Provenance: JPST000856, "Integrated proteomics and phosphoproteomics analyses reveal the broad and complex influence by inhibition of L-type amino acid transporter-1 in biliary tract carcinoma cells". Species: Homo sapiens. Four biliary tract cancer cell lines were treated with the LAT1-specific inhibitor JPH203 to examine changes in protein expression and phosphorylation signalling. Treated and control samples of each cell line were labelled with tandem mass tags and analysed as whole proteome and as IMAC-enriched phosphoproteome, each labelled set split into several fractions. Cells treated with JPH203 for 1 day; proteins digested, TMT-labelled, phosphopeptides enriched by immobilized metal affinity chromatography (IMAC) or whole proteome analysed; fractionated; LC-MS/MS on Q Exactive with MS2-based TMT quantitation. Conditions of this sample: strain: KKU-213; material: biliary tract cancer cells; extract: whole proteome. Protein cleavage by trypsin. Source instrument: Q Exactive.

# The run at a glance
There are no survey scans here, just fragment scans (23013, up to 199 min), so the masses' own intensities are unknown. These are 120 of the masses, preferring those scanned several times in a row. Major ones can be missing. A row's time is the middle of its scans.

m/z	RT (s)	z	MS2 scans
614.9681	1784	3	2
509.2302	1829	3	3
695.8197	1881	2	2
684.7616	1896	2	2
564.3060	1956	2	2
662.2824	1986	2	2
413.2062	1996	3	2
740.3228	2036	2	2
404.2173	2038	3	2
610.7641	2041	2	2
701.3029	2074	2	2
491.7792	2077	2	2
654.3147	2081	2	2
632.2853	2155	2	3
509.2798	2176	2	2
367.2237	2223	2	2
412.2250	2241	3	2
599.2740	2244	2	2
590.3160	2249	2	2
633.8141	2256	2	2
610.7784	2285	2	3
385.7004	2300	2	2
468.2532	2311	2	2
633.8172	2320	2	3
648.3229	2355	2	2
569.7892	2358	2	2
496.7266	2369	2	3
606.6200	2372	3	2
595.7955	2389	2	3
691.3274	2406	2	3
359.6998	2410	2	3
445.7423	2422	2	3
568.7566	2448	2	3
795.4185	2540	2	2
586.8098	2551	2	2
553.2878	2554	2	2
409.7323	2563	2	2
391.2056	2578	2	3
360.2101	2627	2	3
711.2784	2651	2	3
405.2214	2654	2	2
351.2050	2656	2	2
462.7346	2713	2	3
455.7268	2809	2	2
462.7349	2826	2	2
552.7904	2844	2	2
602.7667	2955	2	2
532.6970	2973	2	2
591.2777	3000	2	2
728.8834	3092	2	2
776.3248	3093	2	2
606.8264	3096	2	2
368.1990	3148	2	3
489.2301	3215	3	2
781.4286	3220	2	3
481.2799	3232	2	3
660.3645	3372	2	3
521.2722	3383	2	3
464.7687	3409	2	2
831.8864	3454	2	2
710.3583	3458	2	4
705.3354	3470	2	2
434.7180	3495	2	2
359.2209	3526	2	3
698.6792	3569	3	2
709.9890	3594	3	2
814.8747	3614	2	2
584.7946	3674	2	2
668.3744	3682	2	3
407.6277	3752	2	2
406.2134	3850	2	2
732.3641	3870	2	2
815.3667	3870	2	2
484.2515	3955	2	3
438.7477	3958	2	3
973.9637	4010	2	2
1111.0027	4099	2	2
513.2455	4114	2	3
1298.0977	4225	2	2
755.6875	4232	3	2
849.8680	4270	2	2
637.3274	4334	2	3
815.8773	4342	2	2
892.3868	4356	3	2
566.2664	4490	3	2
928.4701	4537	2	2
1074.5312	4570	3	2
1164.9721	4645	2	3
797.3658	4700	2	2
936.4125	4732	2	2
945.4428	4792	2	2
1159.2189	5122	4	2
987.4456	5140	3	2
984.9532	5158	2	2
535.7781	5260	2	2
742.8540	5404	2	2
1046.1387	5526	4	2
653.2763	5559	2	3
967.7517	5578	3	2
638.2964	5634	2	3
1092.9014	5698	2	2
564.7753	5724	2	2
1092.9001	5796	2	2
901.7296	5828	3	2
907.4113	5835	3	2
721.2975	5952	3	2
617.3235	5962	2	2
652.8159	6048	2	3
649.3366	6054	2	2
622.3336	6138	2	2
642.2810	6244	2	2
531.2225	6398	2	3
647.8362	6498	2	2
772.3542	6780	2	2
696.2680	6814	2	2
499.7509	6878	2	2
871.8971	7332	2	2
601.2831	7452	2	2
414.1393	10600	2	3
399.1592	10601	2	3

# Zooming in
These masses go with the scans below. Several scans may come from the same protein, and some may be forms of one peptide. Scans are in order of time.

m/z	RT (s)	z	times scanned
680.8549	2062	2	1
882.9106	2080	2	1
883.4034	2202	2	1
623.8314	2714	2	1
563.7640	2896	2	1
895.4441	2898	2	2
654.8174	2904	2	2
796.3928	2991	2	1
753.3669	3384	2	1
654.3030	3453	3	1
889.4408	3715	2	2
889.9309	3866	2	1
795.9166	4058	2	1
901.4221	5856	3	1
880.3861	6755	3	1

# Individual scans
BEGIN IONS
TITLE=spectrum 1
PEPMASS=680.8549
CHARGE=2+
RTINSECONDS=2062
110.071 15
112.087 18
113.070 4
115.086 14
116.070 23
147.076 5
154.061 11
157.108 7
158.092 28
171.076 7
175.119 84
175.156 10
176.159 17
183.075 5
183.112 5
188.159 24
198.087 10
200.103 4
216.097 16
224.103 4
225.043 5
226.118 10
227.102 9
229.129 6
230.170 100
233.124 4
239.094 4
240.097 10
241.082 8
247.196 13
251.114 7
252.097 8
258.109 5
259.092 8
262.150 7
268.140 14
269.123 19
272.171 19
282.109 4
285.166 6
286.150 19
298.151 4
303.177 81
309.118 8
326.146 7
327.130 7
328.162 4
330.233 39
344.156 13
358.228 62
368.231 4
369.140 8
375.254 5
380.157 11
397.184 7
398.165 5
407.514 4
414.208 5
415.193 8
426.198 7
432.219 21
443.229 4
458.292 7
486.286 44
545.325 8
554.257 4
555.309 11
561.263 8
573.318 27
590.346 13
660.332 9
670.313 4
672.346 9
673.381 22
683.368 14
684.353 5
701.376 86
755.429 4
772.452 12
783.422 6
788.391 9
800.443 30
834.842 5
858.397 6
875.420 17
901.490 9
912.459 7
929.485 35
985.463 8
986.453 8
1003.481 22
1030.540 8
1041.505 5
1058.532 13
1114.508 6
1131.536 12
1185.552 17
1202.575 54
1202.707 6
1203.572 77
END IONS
Labelled peaks: 175.119 [y1]; 303.177 [y2]; 432.219 [y3]; 561.263 [y4]; 660.332 [y5]; 788.391 [y6]; 875.420 [y7]; 1003.481 [y8]; 358.228 [b1]; 486.286 [b2]; 573.318 [b3]; 701.376 [b4]; 800.443 [b5]; 929.485 [b6]; 1058.532 [b7]; 157.108 [y1-H2O]; 158.092 [y1-NH3]; 285.166 [y2-H2O]; 286.150 [y2-NH3]; 414.208 [y3-H2O]; 415.193 [y3-NH3]; 858.397 [y7-NH3]; 985.463 [y8-H2O]; 986.453 [y8-NH3]; 555.309 [b3-H2O]; 683.368 [b4-H2O]; 684.353 [b4-NH3]; 783.422 [b5-NH3]; 912.459 [b6-NH3]; 1041.505 [b7-NH3]; 330.233 [a1]; 458.292 [a2]; 545.325 [a3]; 673.381 [a4]; 772.452 [a5]; 901.490 [a6]; 1030.540 [a7]; 672.346 [precursor-NH3 2+]; 198.087 [internal-QS-H2O]; 216.097 [internal-QS]; 240.097 [internal-EQ-H2O]; 241.082 [internal-EE-H2O]; 258.109 [internal-EQ]; 259.092 [internal-EE]; 326.146 [internal-QSQ-H2O]; 344.156 [internal-QSQ]; 112.087 [imm(R-NH3)]; 230.170 [whole tag]
Top candidate: [TMT6plex]-QQSQVEEQR (99%)

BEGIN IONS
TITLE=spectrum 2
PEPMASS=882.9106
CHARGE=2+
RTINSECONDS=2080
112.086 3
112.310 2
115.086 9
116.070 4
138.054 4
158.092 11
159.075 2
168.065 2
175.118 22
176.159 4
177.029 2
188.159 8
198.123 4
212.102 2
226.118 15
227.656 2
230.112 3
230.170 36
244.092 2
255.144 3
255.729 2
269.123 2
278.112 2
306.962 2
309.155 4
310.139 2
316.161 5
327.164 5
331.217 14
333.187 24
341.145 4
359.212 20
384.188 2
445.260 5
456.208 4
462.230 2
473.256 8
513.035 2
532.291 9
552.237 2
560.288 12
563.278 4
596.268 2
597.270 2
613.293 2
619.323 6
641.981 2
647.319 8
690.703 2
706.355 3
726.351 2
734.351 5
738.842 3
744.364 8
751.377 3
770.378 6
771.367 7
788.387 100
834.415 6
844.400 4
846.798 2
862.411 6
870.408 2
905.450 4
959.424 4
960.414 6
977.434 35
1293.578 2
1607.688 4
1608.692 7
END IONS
Labelled peaks: 175.118 [y1]; 333.187 [y3]; 462.230 [y4]; 563.278 [y5]; 788.387 [y7]; 359.212 [b1]; 473.256 [b2]; 560.288 [b3]; 647.319 [b4]; 734.351 [b5]; 862.411 [b6]; 977.434 [b7]; 158.092 [y1-NH3]; 316.161 [y3-NH3]; 770.378 [y7-H2O]; 771.367 [y7-NH3]; 844.400 [b6-H2O]; 959.424 [b7-H2O]; 960.414 [b7-NH3]; 331.217 [a1]; 445.260 [a2]; 532.291 [a3]; 619.323 [a4]; 706.355 [a5]; 834.415 [a6]; 159.075 [internal-GT]; 198.123 [internal-PQ-CO]; 212.102 [internal-QT-H2O]; 226.118 [internal-PQ]; 230.112 [internal-QT]; 244.092 [internal-QD]; 309.155 [internal-PQT-H2O]; 327.164 [internal-PQT]; 341.145 [internal-QDP]; 456.208 [internal-PQTE]; 112.086 [imm(R-NH3)]; 230.170 [whole tag]
Top candidate: [TMT6plex]-ENSSSQDPQTEGTR (99%)

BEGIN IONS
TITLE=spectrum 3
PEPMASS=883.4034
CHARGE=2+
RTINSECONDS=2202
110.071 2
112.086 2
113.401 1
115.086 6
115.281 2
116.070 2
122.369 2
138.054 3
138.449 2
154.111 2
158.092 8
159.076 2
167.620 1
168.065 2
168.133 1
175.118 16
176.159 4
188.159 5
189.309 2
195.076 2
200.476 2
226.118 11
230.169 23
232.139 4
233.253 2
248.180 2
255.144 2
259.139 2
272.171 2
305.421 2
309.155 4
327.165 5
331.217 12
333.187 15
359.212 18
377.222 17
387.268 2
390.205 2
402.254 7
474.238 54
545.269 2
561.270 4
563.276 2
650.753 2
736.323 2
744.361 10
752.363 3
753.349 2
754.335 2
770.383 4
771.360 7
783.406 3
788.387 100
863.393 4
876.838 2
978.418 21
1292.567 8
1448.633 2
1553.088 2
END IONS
Against scan 2, the neutral mass is about 0.99 Da heavier. Recurring here: scan 2's b1, y1, y3, y5 and y7. Shifted by that mass: that scan's b2 to 474.238, b3 to 561.270, b6 to 863.393, b7 to 978.418.
Labelled peaks: 175.118 [y1]; 333.187 [y3]; 563.276 [y5]; 788.387 [y7]; 1292.567 [y12]; 359.212 [b1]; 474.238 [b2]; 561.270 [b3]; 863.393 [b6]; 978.418 [b7]; 158.092 [y1-NH3]; 259.139 [y2-NH3]; 545.269 [y5-H2O]; 770.383 [y7-H2O]; 771.360 [y7-NH3]; 331.217 [a1]; 159.076 [internal-GT]; 226.118 [internal-PQ]; 309.155 [internal-PQT-H2O]; 327.165 [internal-PQT]; 112.086 [imm(R-NH3)]; 230.169 [whole tag]
Top candidate: [TMT6plex]-EN[Deamidated]SSSQDPQTEGTR (99%)

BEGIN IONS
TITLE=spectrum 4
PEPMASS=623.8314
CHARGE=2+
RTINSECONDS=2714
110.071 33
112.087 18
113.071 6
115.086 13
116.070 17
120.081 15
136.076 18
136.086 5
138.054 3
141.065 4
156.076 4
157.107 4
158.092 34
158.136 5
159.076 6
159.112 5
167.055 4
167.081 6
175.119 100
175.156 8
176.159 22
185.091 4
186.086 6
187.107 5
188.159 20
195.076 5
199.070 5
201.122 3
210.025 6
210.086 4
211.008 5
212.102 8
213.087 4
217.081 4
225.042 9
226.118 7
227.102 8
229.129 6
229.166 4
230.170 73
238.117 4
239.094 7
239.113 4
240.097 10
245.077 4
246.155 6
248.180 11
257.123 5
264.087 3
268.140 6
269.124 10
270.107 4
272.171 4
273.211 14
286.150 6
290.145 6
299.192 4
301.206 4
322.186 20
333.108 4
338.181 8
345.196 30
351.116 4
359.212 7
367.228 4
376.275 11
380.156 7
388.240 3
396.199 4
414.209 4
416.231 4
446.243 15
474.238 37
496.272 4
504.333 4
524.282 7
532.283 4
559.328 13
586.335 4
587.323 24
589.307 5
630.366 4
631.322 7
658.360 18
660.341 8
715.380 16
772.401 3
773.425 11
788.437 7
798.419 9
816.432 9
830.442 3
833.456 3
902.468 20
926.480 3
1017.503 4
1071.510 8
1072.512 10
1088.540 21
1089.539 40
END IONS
Labelled peaks: 175.119 [y1]; 532.283 [y4]; 589.307 [y5]; 660.341 [y6]; 773.425 [y7]; 902.468 [y8]; 345.196 [b1]; 474.238 [b2]; 587.323 [b3]; 658.360 [b4]; 715.380 [b5]; 816.432 [b6]; 157.107 [y1-H2O]; 158.092 [y1-NH3]; 286.150 [y2-NH3]; 414.209 [y3-NH3]; 798.419 [b6-H2O]; 926.480 [b7-H2O]; 446.243 [a2]; 559.328 [a3]; 630.366 [a4]; 788.437 [a6]; 112.087 [imm(R-NH3)]; 230.170 [whole tag]
Top candidate: [TMT6plex]-DELAGTQQR (99%)

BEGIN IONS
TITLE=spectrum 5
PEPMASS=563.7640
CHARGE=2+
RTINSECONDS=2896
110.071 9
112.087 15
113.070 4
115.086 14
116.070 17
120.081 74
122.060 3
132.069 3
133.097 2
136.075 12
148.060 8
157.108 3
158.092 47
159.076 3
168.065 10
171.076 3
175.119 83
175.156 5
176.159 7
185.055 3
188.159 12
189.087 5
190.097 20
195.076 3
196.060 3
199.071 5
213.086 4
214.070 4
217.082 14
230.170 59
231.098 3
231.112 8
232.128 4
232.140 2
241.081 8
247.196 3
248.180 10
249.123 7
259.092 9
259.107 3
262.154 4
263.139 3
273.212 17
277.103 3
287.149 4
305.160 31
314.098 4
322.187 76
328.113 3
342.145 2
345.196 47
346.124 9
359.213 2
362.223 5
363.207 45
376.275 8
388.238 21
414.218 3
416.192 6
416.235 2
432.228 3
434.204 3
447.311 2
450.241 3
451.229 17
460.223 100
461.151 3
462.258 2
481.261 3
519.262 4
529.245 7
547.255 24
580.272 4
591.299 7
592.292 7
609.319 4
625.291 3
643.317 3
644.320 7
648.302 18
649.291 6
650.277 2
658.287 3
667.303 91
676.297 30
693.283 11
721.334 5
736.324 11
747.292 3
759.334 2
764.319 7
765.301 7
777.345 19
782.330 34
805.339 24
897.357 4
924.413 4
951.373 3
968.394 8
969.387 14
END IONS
Labelled peaks: 175.119 [y1]; 322.187 [y2]; 451.229 [y3]; 580.272 [y4]; 667.303 [y5]; 782.330 [y6]; 345.196 [b1]; 460.223 [b2]; 547.255 [b3]; 676.297 [b4]; 805.339 [b5]; 157.108 [y1-H2O]; 158.092 [y1-NH3]; 305.160 [y2-NH3]; 434.204 [y3-NH3]; 649.291 [y5-H2O]; 650.277 [y5-NH3]; 764.319 [y6-H2O]; 765.301 [y6-NH3]; 529.245 [b3-H2O]; 658.287 [b4-H2O]; 432.228 [a2]; 519.262 [a3]; 648.302 [a4]; 777.345 [a5]; 189.087 [internal-SE-CO]; 199.071 [internal-SE-H2O]; 217.082 [internal-SE]; 231.098 [internal-EE-CO]; 241.081 [internal-EE-H2O]; 259.092 [internal-EE]; 328.113 [internal-SEE-H2O]; 346.124 [internal-SEE]; 461.151 [internal-N[Deamidated]SEE]; 112.087 [imm(R-NH3)]; 120.081 [imm(F)]; 230.170 [whole tag]
Top candidate: [TMT6plex]-DN[Deamidated]SEEFR (99%)

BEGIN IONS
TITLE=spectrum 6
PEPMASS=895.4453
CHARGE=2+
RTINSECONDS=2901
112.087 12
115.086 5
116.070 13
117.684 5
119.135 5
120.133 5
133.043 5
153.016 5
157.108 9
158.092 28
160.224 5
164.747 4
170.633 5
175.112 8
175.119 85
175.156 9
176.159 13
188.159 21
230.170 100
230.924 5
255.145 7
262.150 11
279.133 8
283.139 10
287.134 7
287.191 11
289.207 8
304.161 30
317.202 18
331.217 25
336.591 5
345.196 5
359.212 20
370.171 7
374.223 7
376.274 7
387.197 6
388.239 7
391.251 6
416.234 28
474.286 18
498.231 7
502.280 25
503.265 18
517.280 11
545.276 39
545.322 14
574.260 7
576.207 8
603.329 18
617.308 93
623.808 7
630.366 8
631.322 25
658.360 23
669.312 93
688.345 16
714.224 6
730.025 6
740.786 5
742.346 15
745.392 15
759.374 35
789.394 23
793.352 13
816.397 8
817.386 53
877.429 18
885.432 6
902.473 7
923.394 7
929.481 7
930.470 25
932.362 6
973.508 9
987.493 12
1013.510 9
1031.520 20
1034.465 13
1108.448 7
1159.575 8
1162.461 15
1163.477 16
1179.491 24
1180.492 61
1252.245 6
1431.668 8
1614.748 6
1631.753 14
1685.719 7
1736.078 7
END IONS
Labelled peaks: 175.119 [y1]; 262.150 [y2]; 759.374 [y7]; 973.508 [y9]; 1159.575 [y11]; 1431.668 [y14]; 359.212 [b1]; 416.234 [b2]; 503.265 [b3]; 631.322 [b4]; 688.345 [b5]; 817.386 [b6]; 930.470 [b7]; 1031.520 [b8]; 157.108 [y1-H2O]; 158.092 [y1-NH3]; 574.260 [y5-NH3]; 742.346 [y7-NH3]; 1013.510 [b8-H2O]; 331.217 [a1]; 388.239 [a2]; 603.329 [a4]; 789.394 [a6]; 902.473 [a7]; 283.139 [internal-PAN]; 370.171 [internal-PANS]; 498.231 [internal-PANSQ]; 112.087 [imm(R-NH3)]; 230.170 [whole tag]
Top candidate: [TMT6plex]-EGSQGELTPANSQSR (99%)

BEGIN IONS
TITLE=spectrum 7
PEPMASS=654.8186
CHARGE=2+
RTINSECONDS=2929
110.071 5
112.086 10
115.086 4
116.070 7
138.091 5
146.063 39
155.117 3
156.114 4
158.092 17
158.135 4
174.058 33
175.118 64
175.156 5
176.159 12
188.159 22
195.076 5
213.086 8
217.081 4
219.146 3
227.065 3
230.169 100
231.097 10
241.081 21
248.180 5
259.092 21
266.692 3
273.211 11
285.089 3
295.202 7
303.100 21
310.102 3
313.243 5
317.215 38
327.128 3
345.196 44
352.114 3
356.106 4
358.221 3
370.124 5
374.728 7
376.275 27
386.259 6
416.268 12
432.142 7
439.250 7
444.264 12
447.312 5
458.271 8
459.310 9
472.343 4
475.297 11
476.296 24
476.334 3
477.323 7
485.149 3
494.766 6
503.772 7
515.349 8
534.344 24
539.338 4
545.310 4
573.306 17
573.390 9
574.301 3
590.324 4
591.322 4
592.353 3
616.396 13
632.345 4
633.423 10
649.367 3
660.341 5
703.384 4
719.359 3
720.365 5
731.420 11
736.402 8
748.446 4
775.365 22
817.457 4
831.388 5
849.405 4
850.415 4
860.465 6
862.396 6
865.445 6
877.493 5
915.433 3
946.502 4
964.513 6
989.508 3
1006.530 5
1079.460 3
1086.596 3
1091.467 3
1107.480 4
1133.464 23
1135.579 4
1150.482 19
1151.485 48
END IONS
Labelled peaks: 175.118 [y1]; 633.423 [y3]; 748.446 [y4]; 374.728 [y4 2+]; 877.493 [y5]; 439.250 [y5 2+]; 1006.530 [y6]; 503.772 [y6 2+]; 1135.579 [y7]; 174.058 [b1]; 303.100 [b2]; 432.142 [b3]; 158.092 [y1-NH3]; 515.349 [y2-NH3]; 616.396 [y3-NH3]; 731.420 [y4-NH3]; 860.465 [y5-NH3]; 989.508 [y6-NH3]; 494.766 [y6-H2O 2+]; 285.089 [b2-H2O]; 146.063 [a1]; 703.384 [internal-EDTK[TMT6plex]]; 112.086 [imm(R-NH3)]; 230.169 [whole tag]
Top candidate: [Acetyl]-MEEEDTK[TMT6plex]R (99%)
Probably co-isolated: [TMT6plex]-DVESDSAK[TMT6plex], charge 2, m/z 654.86; its peaks: 376.275 [y1]; 444.264 [b2]; 447.312 [y2]; 534.344 [y3]; 573.306 [b3]; 649.367 [y4]; 660.341 [b4]; 736.402 [y5]; 775.365 [b5]; 862.396 [b6]; 865.445 [y6]; 964.513 [y7]

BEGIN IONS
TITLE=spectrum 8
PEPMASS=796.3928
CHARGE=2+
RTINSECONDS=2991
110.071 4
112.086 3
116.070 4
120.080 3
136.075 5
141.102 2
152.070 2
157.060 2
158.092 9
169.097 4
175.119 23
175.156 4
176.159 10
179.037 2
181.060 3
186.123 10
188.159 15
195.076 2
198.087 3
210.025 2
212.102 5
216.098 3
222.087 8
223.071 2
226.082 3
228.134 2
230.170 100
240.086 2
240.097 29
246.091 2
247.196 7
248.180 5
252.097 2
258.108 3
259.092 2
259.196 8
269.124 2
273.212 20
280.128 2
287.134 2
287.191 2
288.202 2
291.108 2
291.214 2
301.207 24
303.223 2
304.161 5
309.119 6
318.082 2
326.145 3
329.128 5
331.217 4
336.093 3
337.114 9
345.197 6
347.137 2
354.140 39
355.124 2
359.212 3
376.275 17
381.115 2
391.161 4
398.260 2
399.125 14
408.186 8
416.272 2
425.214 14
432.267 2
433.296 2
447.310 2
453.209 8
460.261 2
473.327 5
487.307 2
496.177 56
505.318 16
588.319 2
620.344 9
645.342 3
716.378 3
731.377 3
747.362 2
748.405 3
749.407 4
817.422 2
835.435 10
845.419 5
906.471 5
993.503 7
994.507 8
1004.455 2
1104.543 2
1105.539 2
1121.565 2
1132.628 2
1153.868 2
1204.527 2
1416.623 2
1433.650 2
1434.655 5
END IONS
Labelled peaks: 175.119 [y1]; 304.161 [y2]; 747.362 [y6]; 1004.455 [y9]; 331.217 [b1]; 460.261 [b2]; 588.319 [b3]; 645.342 [b4]; 716.378 [b5]; 845.419 [b6]; 158.092 [y1-NH3]; 287.134 [y2-NH3]; 303.223 [a1]; 432.267 [a2]; 817.422 [a6]; 112.086 [imm(R-NH3)]; 230.170 [whole tag]
Top candidate: [TMT6plex]-TEQGAELSNEER (90%)

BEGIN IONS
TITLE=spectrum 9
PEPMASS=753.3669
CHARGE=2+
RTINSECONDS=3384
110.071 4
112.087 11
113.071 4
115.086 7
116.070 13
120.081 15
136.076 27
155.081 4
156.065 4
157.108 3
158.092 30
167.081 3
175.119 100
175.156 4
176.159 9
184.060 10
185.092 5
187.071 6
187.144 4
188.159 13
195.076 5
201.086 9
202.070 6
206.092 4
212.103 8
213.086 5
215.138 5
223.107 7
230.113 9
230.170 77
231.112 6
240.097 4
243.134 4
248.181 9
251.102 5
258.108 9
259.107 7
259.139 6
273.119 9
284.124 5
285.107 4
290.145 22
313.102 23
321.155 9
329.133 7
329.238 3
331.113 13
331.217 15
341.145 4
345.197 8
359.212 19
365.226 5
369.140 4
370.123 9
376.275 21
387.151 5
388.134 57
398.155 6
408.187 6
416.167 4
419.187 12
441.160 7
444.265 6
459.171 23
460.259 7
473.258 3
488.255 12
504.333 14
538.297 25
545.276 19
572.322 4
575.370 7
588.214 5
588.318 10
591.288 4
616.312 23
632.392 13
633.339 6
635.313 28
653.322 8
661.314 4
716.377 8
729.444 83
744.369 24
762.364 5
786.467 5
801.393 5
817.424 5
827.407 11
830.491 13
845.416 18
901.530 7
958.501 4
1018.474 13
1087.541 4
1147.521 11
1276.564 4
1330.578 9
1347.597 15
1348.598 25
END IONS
Labelled peaks: 175.119 [y1]; 290.145 [y2]; 419.187 [y3]; 661.314 [y5]; 762.364 [y6]; 1018.474 [y9]; 1147.521 [y10]; 359.212 [b1]; 488.255 [b2]; 545.276 [b3]; 616.312 [b4]; 744.369 [b5]; 845.416 [b6]; 958.501 [b7]; 1087.541 [b8]; 157.108 [y1-H2O]; 158.092 [y1-NH3]; 273.119 [y2-NH3]; 827.407 [b6-H2O]; 331.217 [a1]; 460.259 [a2]; 588.318 [a4]; 716.377 [a5]; 817.424 [a6]; 240.097 [internal-EGA-H2O]; 258.108 [internal-EGA]; 112.087 [imm(R-NH3)]; 230.170 [whole tag]
Top candidate: [TMT6plex]-EEGAQTLEEDR (99%)

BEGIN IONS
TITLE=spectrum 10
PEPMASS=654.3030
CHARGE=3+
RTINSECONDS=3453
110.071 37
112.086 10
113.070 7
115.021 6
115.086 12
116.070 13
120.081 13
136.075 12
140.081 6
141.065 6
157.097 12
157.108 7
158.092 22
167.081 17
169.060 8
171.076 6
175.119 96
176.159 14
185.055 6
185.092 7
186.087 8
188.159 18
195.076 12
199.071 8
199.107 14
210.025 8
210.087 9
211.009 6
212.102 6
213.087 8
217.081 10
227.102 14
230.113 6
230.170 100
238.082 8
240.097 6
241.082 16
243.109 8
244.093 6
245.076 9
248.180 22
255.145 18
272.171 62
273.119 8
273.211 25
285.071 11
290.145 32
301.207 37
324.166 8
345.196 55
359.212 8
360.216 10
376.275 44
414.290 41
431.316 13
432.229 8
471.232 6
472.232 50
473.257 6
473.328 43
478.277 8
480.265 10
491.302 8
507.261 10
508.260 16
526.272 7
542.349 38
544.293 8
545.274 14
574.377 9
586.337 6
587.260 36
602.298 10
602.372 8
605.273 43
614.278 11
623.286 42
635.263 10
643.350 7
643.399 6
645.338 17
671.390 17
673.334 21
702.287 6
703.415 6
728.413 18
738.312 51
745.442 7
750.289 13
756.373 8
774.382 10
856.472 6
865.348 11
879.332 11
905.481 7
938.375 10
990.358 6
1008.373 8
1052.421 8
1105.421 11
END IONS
Labelled peaks: 175.119 [y1]; 290.145 [y2]; 635.263 [y5]; 750.289 [y6]; 879.332 [y7]; 1008.373 [y8]; 1105.421 [y9]; 301.207 [b1]; 414.290 [b2]; 542.349 [b3]; 671.390 [b4]; 728.413 [b5]; 856.472 [b6]; 157.108 [y1-H2O]; 158.092 [y1-NH3]; 273.119 [y2-NH3]; 990.358 [y8-H2O]; 273.211 [a1]; 643.399 [a4]; 112.086 [imm(R-NH3)]; 230.170 [whole tag]
Top candidate: [TMT6plex]-ALQEGQPEEDETDDR (99%)

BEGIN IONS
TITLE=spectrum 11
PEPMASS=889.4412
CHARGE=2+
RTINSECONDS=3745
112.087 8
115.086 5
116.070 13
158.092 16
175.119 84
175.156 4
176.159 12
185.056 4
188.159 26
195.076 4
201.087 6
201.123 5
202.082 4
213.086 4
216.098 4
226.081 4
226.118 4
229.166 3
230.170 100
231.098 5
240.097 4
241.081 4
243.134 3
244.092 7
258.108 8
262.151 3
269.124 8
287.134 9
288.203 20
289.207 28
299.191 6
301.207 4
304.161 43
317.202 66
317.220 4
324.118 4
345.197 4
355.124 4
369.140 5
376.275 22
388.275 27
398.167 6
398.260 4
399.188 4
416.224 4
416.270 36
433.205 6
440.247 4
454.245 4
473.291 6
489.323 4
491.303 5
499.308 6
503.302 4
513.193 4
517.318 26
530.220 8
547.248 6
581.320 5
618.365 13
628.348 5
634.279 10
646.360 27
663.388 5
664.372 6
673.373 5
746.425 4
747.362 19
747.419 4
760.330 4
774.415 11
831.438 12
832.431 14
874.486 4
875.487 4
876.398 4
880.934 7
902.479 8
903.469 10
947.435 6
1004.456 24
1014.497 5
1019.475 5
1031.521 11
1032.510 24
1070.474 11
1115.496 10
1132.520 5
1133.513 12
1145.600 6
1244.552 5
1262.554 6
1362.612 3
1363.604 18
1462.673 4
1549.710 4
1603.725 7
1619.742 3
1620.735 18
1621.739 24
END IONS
Compared with scan 8, this peptide measures about 186.10 Da heavier. The peaks in common include scan 8's y1, y2, y6 and y9. Shifted by that mass: scan 8's b1 to 517.318 (b3 here), b2 to 646.360 (b4 here), b3 to 774.415 (b5 here), b4 to 831.438 (b6 here), b5 to 902.479 (b7 here).
Labelled peaks: 175.119 [y1]; 304.161 [y2]; 433.205 [y3]; 547.248 [y4]; 634.279 [y5]; 747.362 [y6]; 876.398 [y7]; 947.435 [y8]; 1004.456 [y9]; 1132.520 [y10]; 1362.612 [y12]; 317.202 [b1]; 416.270 [b2]; 517.318 [b3]; 646.360 [b4]; 774.415 [b5]; 831.438 [b6]; 902.479 [b7]; 1031.521 [b8]; 158.092 [y1-NH3]; 287.134 [y2-NH3]; 530.220 [y4-NH3]; 1115.496 [y10-NH3]; 398.260 [b2-H2O]; 499.308 [b3-H2O]; 628.348 [b4-H2O]; 1014.497 [b8-NH3]; 289.207 [a1]; 388.275 [a2]; 489.323 [a3]; 618.365 [a4]; 746.425 [a5]; 874.486 [a7]; 880.934 [precursor-NH3 2+]; 201.087 [internal-AE]; 201.123 [internal-VT]; 202.082 [internal-SN]; 213.086 [internal-TE-H2O]; 216.098 [internal-NE-CO]; 226.081 [internal-NE-H2O]; 231.098 [internal-TE]; 240.097 [internal-EQ-H2O]; 243.134 [internal-EL]; 244.092 [internal-NE]; 258.108 [internal-EQ]; 112.087 [imm(R-NH3)]; 230.170 [whole tag]; 875.487 [a7 isotope]
Top candidate: [TMT6plex]-SVTEQGAELSNEER (99%)

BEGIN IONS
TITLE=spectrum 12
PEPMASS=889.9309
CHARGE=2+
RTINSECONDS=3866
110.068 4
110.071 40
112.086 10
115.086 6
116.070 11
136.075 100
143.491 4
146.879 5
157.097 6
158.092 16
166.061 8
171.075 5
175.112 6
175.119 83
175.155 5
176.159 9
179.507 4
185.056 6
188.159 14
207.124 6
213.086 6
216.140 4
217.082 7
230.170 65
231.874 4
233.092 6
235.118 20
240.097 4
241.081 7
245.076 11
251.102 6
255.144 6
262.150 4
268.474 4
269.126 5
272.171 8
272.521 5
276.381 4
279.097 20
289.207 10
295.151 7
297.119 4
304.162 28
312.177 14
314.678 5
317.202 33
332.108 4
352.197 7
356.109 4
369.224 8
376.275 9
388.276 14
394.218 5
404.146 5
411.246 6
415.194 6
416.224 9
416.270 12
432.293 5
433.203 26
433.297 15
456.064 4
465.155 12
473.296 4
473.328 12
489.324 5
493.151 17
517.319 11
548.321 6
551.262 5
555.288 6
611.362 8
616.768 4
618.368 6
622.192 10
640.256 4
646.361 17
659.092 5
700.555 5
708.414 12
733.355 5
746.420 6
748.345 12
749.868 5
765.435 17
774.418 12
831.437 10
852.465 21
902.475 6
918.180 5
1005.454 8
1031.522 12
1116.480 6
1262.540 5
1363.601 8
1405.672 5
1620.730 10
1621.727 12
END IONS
Compared with scan 11, the neutral mass is about 0.98 Da heavier. Shared peaks include scan 11's b4, b5, b6, b7, b8, y1, y2 and y3. Shifted by that mass: that scan's y6 to 748.345, y9 to 1005.454, y12 to 1363.601.
Labelled peaks: 175.119 [y1]; 304.162 [y2]; 433.203 [y3]; 748.345 [y6]; 1005.454 [y9]; 1262.540 [y11]; 1363.601 [y12]; 317.202 [b1]; 416.270 [b2]; 517.319 [b3]; 646.361 [b4]; 774.418 [b5]; 831.437 [b6]; 902.475 [b7]; 1031.522 [b8]; 158.092 [y1-NH3]; 415.194 [y3-H2O]; 1116.480 [y10-NH3]; 289.207 [a1]; 388.276 [a2]; 489.324 [a3]; 618.368 [a4]; 746.420 [a5]; 332.108 [internal-SN[Deamidated]E]; 112.086 [imm(R-NH3)]; 230.170 [whole tag]
Top candidate: [TMT6plex]-SVTEQGAELSN[Deamidated]EER (98%)

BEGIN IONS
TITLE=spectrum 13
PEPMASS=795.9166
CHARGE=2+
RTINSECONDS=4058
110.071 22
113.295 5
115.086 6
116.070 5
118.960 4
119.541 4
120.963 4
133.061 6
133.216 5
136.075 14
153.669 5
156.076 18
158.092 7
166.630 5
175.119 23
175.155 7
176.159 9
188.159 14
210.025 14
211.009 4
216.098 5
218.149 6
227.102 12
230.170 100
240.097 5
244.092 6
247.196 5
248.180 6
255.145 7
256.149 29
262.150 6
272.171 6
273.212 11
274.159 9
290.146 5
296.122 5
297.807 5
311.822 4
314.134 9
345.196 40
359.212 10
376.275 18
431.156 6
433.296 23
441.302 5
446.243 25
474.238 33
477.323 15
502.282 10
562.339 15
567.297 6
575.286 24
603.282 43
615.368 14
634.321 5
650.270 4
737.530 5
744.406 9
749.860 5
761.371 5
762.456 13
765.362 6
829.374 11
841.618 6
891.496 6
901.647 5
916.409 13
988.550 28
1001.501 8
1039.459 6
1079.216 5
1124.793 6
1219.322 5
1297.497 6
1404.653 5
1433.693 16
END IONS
Labelled peaks: 376.275 [y1]; 433.296 [y2]; 562.339 [y3]; 762.456 [y5]; 891.496 [y6]; 988.550 [y7]; 345.196 [b1]; 474.238 [b2]; 603.282 [b3]; 829.374 [b5]; 916.409 [b6]; 446.243 [a2]; 575.286 [a3]; 296.122 [internal-PES-H2O]; 314.134 [internal-PES]; 230.170 [whole tag]
Top candidate: [TMT6plex]-DEEPESIEGK[TMT6plex] (99%)

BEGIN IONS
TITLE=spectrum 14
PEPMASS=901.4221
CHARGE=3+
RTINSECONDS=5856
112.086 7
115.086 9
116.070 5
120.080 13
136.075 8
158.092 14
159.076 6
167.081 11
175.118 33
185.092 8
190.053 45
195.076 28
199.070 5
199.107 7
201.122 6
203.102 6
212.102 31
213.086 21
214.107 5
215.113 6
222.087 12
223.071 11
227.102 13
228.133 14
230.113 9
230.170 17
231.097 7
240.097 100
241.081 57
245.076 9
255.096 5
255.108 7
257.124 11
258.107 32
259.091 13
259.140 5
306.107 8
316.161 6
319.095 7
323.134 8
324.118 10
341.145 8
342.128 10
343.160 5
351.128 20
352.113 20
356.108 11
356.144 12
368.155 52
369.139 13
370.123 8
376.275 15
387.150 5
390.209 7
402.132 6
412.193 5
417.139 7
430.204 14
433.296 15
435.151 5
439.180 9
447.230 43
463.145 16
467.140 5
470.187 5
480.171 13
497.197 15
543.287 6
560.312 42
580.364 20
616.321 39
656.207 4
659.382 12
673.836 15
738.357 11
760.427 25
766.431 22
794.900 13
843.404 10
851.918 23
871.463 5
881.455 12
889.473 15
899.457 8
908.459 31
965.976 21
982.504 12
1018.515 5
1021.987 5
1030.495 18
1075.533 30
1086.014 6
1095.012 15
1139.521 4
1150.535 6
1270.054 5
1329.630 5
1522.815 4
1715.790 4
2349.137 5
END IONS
Labelled peaks: no assignments
Top candidate: unknown

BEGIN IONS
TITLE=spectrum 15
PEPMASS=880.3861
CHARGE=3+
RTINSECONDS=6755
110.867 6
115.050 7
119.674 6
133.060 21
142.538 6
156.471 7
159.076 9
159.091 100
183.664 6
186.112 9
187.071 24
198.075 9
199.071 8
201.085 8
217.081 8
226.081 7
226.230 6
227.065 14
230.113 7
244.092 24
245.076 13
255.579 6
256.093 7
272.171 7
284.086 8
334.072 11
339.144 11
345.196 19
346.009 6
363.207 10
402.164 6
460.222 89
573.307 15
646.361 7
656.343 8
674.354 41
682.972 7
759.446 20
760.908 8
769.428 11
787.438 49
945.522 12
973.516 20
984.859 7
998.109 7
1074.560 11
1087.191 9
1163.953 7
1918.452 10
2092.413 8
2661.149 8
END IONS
Labelled peaks: 133.060 [y1]; 345.196 [b1]; 460.222 [b2]; 573.307 [b3]; 674.354 [b4]; 787.438 [b5]; 973.516 [b6]; 1074.560 [b7]; 115.050 [y1-H2O]; 244.092 [y2-H2O]; 245.076 [y2-NH3]; 656.343 [b4-H2O]; 769.428 [b5-H2O]; 646.361 [a4]; 759.446 [a5]; 945.522 [a6]; 159.076 [internal-GE-CO]; 187.071 [internal-GE]; 199.071 [internal-DT-H2O]; 201.085 [internal-EA]; 217.081 [internal-DT]; 230.113 [internal-TQ]; 402.164 [internal-DTQG]; 159.091 [imm(W)]
Top candidate: [TMT6plex]-DN[Deamidated]LTLWTSDTQGDEAEAGEGGEN (90%)

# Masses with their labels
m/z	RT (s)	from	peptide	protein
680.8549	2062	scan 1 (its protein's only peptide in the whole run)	[TMT6plex]-QQSQVEEQR	GCC1 (rests on one peptide)
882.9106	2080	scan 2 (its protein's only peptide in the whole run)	[TMT6plex]-ENSSSQDPQTEGTR	PVR (rests on one peptide)
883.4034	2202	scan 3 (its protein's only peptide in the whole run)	[TMT6plex]-EN[Deamidated]SSSQDPQTEGTR	PVR (rests on one peptide)
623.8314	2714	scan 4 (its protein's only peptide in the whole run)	[TMT6plex]-DELAGTQQR	KLC4 (rests on one peptide)
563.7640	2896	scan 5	[TMT6plex]-DN[Deamidated]SEEFR	ATXN2L
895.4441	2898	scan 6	[TMT6plex]-EGSQGELTPANSQSR	GPS1
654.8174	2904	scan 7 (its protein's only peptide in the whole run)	[Acetyl]-MEEEDTK[TMT6plex]R	PHLDB2 (rests on one peptide)
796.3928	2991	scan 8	[TMT6plex]-TEQGAELSNEER	YWHAZ (or a close relative)
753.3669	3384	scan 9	[TMT6plex]-EEGAQTLEEDR	TRIM56
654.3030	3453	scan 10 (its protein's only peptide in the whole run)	[TMT6plex]-ALQEGQPEEDETDDR	LENG1 (rests on one peptide)
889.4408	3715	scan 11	[TMT6plex]-SVTEQGAELSNEER	YWHAZ
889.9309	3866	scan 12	[TMT6plex]-SVTEQGAELSN[Deamidated]EER	YWHAZ
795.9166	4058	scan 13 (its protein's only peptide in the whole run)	[TMT6plex]-DEEPESIEGK[TMT6plex]	ZNF609 (rests on one peptide)
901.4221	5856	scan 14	not assigned	-
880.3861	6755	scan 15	[TMT6plex]-DN[Deamidated]LTLWTSDTQGDEAEAGEGGEN	YWHAZ

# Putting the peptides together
- Scans 8, 11, 12 and 15: 3 peptides of 14-3-3 protein zeta/delta (YWHAZ, P63104). These scans cover residues 28-41 and 223-245 of its 245 residues. 1 of the peptides could also come from a close relative.